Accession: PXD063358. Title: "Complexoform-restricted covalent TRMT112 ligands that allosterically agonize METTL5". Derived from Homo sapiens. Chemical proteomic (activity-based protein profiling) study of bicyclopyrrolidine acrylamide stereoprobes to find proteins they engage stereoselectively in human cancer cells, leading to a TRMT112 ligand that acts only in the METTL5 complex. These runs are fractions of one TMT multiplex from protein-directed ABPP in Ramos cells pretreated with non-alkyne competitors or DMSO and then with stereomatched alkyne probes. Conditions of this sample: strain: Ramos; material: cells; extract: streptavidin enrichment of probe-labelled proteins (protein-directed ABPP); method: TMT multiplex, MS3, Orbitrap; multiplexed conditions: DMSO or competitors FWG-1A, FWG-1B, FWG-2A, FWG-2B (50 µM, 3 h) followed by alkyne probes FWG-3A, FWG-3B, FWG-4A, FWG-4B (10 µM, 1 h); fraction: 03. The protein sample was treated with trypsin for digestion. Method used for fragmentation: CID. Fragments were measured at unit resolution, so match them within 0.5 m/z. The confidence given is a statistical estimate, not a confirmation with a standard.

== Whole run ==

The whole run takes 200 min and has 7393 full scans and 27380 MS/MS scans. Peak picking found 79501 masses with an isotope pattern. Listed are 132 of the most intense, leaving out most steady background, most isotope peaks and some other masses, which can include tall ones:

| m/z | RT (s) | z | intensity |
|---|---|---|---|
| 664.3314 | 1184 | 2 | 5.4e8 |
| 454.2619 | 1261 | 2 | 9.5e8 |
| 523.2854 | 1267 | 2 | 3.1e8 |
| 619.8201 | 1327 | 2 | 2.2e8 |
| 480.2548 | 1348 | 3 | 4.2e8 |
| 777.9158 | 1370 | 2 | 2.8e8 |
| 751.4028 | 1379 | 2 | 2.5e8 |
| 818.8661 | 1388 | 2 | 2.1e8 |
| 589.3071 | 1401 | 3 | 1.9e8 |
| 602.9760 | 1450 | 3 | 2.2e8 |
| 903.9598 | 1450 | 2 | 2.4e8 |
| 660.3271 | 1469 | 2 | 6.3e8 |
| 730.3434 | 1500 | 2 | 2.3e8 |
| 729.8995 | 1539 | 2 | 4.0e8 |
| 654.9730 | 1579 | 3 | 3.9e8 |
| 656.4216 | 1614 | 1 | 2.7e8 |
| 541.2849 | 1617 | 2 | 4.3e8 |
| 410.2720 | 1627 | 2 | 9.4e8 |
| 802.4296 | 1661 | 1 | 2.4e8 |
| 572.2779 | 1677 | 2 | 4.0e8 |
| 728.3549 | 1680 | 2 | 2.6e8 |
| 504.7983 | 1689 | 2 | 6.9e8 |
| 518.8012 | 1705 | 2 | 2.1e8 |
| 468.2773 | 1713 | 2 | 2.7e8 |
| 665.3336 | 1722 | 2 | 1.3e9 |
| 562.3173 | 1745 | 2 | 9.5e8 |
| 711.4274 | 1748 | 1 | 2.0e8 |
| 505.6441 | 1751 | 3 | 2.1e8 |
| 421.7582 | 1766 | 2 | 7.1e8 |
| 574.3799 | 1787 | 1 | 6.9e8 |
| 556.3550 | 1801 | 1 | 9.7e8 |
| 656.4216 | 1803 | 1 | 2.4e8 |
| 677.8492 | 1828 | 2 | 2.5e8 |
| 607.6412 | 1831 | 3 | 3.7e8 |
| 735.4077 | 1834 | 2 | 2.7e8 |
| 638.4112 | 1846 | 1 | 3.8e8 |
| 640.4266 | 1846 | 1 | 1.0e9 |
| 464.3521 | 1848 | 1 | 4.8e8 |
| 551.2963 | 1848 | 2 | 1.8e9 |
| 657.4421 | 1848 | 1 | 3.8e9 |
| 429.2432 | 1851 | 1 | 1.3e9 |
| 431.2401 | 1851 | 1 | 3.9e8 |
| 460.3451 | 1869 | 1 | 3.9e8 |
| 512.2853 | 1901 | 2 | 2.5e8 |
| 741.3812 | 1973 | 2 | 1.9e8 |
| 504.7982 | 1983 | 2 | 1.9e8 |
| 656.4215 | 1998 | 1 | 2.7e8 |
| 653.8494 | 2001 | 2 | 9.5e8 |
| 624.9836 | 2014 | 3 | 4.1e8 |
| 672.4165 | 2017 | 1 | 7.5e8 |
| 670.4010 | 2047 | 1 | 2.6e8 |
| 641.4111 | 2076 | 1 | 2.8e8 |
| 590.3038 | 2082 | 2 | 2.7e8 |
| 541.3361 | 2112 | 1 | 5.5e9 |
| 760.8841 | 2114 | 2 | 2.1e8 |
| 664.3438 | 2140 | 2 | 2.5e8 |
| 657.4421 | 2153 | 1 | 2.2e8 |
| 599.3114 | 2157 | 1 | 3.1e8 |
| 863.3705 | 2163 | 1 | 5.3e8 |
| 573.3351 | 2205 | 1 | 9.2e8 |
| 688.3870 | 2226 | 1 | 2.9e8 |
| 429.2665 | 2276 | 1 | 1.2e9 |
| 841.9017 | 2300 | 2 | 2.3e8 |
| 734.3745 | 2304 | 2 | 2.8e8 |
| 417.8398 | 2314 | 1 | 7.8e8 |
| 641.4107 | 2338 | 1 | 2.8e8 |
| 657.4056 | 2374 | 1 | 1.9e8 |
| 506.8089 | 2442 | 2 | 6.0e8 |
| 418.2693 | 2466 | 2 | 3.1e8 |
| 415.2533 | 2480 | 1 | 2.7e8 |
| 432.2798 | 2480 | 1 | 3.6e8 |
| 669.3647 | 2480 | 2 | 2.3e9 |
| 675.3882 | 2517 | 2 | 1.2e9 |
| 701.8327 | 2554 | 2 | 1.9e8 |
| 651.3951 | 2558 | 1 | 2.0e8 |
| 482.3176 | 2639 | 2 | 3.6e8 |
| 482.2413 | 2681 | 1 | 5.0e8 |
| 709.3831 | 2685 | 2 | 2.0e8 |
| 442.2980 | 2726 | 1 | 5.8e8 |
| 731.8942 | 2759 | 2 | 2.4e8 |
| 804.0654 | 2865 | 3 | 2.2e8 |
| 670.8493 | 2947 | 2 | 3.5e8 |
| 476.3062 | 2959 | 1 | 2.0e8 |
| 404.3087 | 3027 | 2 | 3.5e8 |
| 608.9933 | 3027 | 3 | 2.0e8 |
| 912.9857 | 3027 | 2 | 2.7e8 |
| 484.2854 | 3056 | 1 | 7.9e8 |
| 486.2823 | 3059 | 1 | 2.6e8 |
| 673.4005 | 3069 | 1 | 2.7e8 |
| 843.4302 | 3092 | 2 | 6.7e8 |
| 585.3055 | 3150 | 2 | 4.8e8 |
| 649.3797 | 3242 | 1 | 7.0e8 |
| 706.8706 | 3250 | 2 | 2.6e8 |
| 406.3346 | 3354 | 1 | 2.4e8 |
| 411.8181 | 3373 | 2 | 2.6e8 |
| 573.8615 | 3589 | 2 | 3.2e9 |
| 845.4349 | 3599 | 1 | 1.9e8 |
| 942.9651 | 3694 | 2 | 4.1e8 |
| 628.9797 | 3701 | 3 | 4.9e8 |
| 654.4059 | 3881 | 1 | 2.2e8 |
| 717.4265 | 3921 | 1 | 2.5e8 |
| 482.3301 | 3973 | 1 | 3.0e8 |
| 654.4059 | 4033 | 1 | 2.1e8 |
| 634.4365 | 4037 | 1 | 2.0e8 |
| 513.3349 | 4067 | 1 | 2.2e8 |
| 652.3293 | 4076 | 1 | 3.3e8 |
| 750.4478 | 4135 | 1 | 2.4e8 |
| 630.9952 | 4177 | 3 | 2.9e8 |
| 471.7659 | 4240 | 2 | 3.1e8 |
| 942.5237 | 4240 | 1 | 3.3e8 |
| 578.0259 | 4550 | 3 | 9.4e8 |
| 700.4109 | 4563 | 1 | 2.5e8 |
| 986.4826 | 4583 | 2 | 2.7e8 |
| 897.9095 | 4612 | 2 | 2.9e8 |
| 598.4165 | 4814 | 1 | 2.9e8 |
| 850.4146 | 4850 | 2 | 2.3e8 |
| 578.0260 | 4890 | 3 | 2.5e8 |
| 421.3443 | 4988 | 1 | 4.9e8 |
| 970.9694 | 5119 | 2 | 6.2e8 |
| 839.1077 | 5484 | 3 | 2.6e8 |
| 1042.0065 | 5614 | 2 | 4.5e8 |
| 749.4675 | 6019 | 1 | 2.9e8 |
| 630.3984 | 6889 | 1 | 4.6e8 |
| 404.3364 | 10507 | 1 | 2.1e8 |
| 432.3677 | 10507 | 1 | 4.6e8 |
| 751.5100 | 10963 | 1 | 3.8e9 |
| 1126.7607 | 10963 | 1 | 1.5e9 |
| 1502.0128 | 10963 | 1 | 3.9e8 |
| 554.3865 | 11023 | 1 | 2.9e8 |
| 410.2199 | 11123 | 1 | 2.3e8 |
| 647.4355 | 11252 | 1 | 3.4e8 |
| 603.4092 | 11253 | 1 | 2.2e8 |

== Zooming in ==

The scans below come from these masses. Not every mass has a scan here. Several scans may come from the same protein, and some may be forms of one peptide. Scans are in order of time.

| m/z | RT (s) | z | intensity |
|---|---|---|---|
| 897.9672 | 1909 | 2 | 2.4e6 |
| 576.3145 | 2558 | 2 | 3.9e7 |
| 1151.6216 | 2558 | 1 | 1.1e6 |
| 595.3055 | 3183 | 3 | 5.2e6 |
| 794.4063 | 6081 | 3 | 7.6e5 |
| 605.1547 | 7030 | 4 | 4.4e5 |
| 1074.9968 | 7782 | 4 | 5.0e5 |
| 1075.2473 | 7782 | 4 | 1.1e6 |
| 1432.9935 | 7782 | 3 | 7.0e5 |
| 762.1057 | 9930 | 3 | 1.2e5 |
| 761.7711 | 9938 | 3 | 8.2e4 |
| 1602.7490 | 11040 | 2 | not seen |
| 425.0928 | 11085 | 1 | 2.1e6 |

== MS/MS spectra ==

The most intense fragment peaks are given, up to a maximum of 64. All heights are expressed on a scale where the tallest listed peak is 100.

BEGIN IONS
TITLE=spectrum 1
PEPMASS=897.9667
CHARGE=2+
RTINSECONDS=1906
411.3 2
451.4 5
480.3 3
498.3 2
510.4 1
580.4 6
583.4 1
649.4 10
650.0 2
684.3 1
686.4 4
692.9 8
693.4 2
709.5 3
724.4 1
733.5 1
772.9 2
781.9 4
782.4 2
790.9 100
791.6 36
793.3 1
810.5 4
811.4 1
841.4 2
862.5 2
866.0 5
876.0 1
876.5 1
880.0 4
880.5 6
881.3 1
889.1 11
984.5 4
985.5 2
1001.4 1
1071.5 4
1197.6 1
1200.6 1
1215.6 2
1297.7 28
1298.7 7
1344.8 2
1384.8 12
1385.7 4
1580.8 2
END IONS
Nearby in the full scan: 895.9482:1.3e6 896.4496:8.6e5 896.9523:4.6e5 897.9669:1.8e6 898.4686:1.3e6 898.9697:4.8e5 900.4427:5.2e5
Explained peaks:
451.4: y1 +K[TMTpro]
580.4: y2 +E
709.5: y3 +E
810.5: y4 +T
984.5: y6 +SS
1071.5: y7 +S
1297.7: y9 +PE
649.4: y9^2
1384.8: y10 +S
692.9: y10^2
790.9: y12^2 +PV
841.4: y13^2 +T
411.3: b4
498.3: b5 +S
724.4: b7 +PE
1215.6: b12
1344.8: b13 +E
781.9: y12-18^2
480.3: b5-18
1197.6: b12-18
889.1: precursor-18^2
1298.7: y9 iso1
1385.7: y10 iso1
Top hit: LTPVSPESSSTEEK[TMTpro] (0.99)

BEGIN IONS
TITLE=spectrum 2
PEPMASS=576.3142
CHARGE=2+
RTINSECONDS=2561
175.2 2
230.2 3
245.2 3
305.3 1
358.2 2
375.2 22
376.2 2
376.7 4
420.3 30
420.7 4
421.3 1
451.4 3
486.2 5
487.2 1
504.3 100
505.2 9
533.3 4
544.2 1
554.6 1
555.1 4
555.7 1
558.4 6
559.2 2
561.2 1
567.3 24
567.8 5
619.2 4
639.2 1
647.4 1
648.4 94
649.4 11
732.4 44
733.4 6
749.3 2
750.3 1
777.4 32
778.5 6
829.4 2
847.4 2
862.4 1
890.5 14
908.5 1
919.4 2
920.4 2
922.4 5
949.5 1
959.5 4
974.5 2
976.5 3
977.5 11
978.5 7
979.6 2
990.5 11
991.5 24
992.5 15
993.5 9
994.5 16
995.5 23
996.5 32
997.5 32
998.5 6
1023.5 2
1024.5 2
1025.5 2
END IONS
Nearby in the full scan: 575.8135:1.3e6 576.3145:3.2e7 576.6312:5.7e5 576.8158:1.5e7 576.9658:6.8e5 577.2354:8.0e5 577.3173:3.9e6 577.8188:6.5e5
Explained peaks:
175.2: y1 +R
375.2: y3 +LS
504.3: y4 +E
619.2: y5 +D
732.4: y6 +L
420.3: b1 +[TMTpro]-D
533.3: b2 +L
648.4: b3 +D
777.4: b4 +E
890.5: b5 +L
977.5: b6 +S
245.2: y2-17
486.2: y4-18
959.5: b6-18
567.3: precursor-18^2
376.2: y3 iso1
505.2: y4 iso1
649.4: b3 iso1
733.4: y6 iso1
778.5: b4 iso1
978.5: b6 iso1
Top hit: [TMTpro]-DLDELSR (0.99)

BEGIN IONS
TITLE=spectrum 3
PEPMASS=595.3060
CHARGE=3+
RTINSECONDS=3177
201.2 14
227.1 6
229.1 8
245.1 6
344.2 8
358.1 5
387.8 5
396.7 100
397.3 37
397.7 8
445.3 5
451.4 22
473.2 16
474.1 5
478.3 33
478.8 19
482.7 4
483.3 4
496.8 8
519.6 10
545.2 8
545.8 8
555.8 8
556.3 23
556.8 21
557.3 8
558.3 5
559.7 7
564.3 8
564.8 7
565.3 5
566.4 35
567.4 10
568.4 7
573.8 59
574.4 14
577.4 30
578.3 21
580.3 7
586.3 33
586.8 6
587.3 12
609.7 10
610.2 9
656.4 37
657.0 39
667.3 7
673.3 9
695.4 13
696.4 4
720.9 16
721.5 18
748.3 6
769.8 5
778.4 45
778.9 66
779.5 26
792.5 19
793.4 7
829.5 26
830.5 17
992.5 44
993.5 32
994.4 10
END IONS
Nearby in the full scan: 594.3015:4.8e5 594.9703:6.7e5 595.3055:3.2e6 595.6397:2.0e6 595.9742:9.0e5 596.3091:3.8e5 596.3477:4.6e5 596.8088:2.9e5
Explained peaks:
451.4: y1 +K[TMTpro]
566.4: y2 +D
695.4: y3 +E
792.5: y4 +P
396.7: y4^2
478.3: y5^2 +Y
556.3: y6^2 +R
656.4: y8^2 +LS
720.9: y9^2 +E
778.4: y10^2 +D
519.6: y10^3
229.1: b2 +DL
344.2: b3 +D
473.2: b4 +E
586.3: b5 +L
673.3: b6 +S
829.5: b7 +R
992.5: b8 +Y
496.8: b8^2
545.2: b9^2 +P
609.7: b10^2 +E
667.3: b11^2 +D
201.2: a2
445.3: a4
474.1: b4 iso1
567.4: y2 iso1
696.4: y3 iso1
793.4: y4 iso1
830.5: b7 iso1
993.5: b8 iso1
Top hit: DLDELSRYPEDK[TMTpro] (0.99)

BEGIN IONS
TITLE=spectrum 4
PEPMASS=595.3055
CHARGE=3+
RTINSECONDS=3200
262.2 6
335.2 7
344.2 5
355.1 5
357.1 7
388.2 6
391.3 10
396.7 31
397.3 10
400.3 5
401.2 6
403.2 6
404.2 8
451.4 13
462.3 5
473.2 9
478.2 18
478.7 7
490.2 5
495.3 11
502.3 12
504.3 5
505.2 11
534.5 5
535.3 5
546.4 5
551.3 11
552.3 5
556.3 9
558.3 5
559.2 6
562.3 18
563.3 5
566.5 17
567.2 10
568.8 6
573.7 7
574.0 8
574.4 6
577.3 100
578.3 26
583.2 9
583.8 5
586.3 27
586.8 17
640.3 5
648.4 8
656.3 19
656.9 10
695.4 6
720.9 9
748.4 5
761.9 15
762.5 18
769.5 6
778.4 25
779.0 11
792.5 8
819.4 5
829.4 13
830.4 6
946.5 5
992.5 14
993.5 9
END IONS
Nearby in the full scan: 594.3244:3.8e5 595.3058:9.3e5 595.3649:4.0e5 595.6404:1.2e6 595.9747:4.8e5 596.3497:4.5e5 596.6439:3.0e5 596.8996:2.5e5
Same precursor as scan 3 and at about the same time. Shared peaks include that scan's y2, y3, y4, y4^2, y6^2, y8^2, y9^2 and y10^2.
Explained peaks:
451.4: y1 +K[TMTpro]
566.5: y2 +D
695.4: y3 +E
792.5: y4 +P
396.7: y4^2
556.3: y6^2 +RY
656.3: y8^2 +LS
720.9: y9^2 +E
778.4: y10^2 +D
344.2: b3 +DLD
473.2: b4 +E
586.3: b5 +L
829.4: b7 +SR
992.5: b8 +Y
558.3: a5
830.4: b7 iso1
993.5: b8 iso1
Top hit: DLDELSRYPEDK[TMTpro] (0.99)

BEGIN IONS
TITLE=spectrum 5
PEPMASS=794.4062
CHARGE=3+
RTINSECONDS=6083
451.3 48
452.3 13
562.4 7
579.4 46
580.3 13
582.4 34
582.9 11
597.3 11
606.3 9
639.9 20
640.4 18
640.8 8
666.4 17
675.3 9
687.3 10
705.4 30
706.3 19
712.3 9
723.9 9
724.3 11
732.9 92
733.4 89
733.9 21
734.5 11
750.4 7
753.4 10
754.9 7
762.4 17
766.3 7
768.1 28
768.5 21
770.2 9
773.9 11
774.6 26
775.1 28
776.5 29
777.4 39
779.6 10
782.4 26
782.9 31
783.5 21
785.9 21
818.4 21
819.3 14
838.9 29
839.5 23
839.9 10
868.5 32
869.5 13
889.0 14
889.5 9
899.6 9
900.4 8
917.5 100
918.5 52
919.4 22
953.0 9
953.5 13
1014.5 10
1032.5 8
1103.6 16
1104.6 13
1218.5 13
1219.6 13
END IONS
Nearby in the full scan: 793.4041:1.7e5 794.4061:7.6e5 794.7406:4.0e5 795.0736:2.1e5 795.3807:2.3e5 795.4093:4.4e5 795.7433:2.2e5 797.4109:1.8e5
Explained peaks:
451.3: y1 +K[TMTpro]
579.4: y2 +Q
666.4: y3 +S
753.4: y4 +S
868.5: y5 +D
582.4: y8^2 +PVV
639.9: y9^2 +D
675.3: y10^2 +A
732.9: y11^2 +D
782.9: y12^2 +V
838.9: y13^2 +L
953.0: y15^2 +EV
606.3: b5
705.4: b6 +V
818.4: b7 +L
917.5: b8 +V
1032.5: b9 +D
1103.6: b10 +A
1218.5: b11 +D
562.4: y2-17
1014.5: b9-18
889.5: a8
452.3: y1 iso1
580.3: y2 iso1
819.3: b7 iso1
869.5: y5 iso1
918.5: b8 iso1
1104.6: b10 iso1
Top hit: SM[Oxidation]EIEVLVDADPVVDSSQK[TMTpro] (0.99)

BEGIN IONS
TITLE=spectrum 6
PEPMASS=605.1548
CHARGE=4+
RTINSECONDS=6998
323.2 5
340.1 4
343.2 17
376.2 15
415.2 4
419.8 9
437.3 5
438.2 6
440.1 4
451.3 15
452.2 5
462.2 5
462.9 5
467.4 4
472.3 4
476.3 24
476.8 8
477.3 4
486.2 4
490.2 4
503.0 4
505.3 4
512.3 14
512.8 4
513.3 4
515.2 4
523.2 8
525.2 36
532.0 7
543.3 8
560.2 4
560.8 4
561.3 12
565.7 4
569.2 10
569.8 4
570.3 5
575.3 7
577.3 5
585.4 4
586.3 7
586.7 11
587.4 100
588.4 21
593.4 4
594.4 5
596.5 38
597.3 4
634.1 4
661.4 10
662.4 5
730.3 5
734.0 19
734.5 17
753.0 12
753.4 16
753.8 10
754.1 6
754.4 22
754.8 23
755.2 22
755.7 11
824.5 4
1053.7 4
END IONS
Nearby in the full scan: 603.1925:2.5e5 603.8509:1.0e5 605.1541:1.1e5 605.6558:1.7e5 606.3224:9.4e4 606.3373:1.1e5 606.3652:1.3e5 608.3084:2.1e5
Explained peaks:
451.3: y1 +K[TMTpro]
661.4: y3 +PL
824.5: y4 +Y
734.0: y7^2 +PIK[TMTpro]
561.3: y9^3 +TI
476.3: b3^2 +[TMTpro]-K[TMTpro]TI
525.2: b4^2 +P
586.7: b7^3 +IK[TMTpro]Y
419.8: b2^2 or y5^3
452.2: y1 iso1
662.4: y3 iso1
Top hit: [TMTpro]-K[TMTpro]TIPIK[TMTpro]YPLK[TMTpro] (0.98)

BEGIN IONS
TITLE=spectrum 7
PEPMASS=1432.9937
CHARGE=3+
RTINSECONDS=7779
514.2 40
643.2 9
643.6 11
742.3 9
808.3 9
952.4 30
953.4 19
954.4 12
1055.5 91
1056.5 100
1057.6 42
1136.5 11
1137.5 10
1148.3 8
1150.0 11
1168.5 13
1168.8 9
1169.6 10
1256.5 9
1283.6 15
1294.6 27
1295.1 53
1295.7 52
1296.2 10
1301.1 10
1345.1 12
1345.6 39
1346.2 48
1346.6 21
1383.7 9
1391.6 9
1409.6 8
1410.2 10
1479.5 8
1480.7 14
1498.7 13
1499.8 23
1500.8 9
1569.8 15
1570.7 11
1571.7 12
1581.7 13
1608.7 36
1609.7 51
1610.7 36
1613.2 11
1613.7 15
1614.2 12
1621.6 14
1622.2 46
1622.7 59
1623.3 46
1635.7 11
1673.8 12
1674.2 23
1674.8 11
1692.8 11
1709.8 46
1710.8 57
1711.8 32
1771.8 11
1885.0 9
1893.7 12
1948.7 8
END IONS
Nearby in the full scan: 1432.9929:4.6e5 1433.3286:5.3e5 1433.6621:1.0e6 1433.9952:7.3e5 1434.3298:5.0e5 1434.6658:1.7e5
Explained peaks:
514.2: y4
742.3: y6 +VE
1055.5: y9 +PSE
1168.5: y10 +L
1383.7: y12 +TN
1498.7: y13 +D
1569.8: y14 +A
1345.6: y25^2
1410.2: y26^2 +E
1581.7: y30^2
1673.8: y32^2 +PS
808.3: b5
952.4: b7 +GS
1136.5: b9 +PS
1294.6: b11 +GT
1479.5: b13 +NA
1608.7: b14 +E
1709.8: b15 +T
1622.2: b30^2
1480.7: y13-18
1692.8: b15-17
953.4: b7 iso1
1570.7: y14 iso1
1710.8: b15 iso1
Top hit: [TMTpro]-GDSEDGSPSGTNAETPSGDDFSLSLADTNLPSEVEPELR (0.90)

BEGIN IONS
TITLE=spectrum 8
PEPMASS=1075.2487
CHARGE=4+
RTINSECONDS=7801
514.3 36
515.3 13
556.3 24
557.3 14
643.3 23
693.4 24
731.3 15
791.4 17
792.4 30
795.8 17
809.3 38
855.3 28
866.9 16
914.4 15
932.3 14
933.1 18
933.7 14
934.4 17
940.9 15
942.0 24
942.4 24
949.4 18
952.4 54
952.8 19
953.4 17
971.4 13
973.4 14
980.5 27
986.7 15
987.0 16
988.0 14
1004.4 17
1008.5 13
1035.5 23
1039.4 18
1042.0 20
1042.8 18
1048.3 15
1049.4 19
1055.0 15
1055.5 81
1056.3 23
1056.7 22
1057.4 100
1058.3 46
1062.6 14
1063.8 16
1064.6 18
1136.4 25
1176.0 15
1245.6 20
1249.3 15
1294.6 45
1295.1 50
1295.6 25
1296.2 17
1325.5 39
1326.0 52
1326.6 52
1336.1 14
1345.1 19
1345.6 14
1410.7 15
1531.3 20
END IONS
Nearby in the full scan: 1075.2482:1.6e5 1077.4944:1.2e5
Explained peaks:
514.3: y4
643.3: y5 +E
1055.5: y9
942.0: y17^2
1345.1: y25^2
693.4: b4
952.4: b7 +DGS
1049.4: b8 +P
1136.4: b9 +S
934.4: b7-18
1294.6: y24^2 or b11
515.3: y4 iso1
1056.3: y9 iso1
Top hit: [TMTpro]-GDSEDGSPSGTNAETPSGDDFSLSLADTNLPSEVEPELR at M+1 (0.90)

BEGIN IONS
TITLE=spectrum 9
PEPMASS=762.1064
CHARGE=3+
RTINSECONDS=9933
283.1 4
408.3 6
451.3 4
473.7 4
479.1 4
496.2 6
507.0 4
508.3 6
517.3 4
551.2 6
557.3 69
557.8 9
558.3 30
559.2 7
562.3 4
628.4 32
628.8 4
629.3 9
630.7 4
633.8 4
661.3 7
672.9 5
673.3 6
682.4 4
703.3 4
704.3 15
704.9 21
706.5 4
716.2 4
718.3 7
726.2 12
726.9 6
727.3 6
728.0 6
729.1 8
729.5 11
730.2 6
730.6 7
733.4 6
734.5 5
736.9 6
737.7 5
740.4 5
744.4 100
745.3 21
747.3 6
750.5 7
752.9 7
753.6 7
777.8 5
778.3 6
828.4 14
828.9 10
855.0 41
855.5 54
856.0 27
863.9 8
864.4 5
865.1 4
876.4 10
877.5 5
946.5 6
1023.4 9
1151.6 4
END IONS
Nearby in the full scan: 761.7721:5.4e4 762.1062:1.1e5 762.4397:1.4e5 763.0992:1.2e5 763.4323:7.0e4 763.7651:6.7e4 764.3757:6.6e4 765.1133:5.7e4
Explained peaks:
557.3: y5
628.4: y6 +A
729.5: y7 +T
876.4: y8 +F
1023.4: y9 +F
1151.6: y10 +Q
726.2: y13^2 +LSV
562.3: b3 +[TMTpro]-AVS
661.3: b4 +V
946.5: b7 +TAL
704.9: b11^2
828.4: b13^2 +FT
863.9: b14^2 +A
744.4: b5-18
557.8: b9-18^2
855.0: b14-18^2
745.3: b5-18 iso1
877.5: y8 iso1
Top hit: [TMTpro]-AVSVTALSVQFFTAPTLAR at M+1 (0.99)

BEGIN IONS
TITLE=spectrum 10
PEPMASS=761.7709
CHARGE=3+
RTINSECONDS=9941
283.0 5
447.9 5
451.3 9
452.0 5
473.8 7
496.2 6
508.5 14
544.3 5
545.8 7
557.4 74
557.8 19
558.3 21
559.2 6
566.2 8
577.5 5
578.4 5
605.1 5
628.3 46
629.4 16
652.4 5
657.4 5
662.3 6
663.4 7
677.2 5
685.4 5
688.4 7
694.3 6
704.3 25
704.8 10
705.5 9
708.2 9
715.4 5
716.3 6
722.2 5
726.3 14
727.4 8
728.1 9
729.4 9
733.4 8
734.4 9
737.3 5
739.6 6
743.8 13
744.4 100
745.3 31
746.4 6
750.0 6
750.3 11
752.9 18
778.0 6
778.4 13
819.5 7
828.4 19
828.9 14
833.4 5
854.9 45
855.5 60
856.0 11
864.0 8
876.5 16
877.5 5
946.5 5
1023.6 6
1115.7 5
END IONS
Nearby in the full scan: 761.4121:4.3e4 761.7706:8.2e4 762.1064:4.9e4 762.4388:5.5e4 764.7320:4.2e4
Explained peaks:
557.4: y5
628.3: y6 +A
729.4: y7 +T
876.5: y8 +F
1023.6: y9 +F
726.3: y13^2
833.4: b6
946.5: b7 +L
704.3: b11^2
778.4: b12^2 +F
828.4: b13^2 +T
864.0: b14^2 +A
544.3: b3-18
744.4: b5-18
557.8: b9-18^2
819.5: b13-18^2
854.9: b14-18^2
629.4: y6 iso1
745.3: b5-18 iso1
877.5: y8 iso1
Top hit: [TMTpro]-AVSVTALSVQFFTAPTLAR (0.90)

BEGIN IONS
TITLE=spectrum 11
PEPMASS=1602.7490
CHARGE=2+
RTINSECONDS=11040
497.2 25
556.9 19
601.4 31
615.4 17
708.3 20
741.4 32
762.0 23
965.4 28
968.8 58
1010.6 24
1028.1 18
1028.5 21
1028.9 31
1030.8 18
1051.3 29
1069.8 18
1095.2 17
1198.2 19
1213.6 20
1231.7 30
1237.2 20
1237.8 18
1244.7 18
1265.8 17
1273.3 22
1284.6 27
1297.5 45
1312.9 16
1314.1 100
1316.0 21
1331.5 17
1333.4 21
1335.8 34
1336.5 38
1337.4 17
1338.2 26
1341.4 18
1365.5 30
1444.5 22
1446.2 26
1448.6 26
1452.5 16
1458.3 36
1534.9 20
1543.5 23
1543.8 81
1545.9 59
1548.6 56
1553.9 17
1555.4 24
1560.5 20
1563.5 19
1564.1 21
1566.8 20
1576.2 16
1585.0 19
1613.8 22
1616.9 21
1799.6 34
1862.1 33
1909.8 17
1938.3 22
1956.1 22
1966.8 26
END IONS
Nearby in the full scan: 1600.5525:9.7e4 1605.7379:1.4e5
Explained peaks: -
Top hit: unknown

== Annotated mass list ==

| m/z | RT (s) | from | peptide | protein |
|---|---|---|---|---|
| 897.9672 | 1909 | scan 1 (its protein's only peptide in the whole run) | LTPVSPESSSTEEK[TMTpro] | SQSTM1 (rests on one peptide) |
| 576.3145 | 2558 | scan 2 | [TMTpro]-DLDELSR | MATR3 |
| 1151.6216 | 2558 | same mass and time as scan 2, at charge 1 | [TMTpro]-DLDELSR | MATR3 |
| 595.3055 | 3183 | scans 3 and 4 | DLDELSRYPEDK[TMTpro] | MATR3 |
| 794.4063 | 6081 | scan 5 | SM[Oxidation]EIEVLVDADPVVDSSQK[TMTpro] | ACOT7 |
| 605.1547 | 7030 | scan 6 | [TMTpro]-K[TMTpro]TIPIK[TMTpro]YPLK[TMTpro] | IARS1 |
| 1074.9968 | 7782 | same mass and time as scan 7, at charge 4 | [TMTpro]-GDSEDGSPSGTNAETPSGDDFSLSLADTNLPSEVEPELR | C17orf75 |
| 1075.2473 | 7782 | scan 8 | [TMTpro]-GDSEDGSPSGTNAETPSGDDFSLSLADTNLPSEVEPELR at M+1 | C17orf75 |
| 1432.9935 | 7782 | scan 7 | [TMTpro]-GDSEDGSPSGTNAETPSGDDFSLSLADTNLPSEVEPELR | C17orf75 |
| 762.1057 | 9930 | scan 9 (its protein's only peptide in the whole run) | [TMTpro]-AVSVTALSVQFFTAPTLAR at M+1 | UBR2 (rests on one peptide) |
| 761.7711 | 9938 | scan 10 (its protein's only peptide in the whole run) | [TMTpro]-AVSVTALSVQFFTAPTLAR | UBR2 (rests on one peptide) |
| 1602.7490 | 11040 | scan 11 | unassigned | - |
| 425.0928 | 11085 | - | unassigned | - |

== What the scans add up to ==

- Scans 2, 3 and 4: 2 peptides of Matrin-3 (MATR3, P43243). These scans cover residues 121-132 of its 847 residues.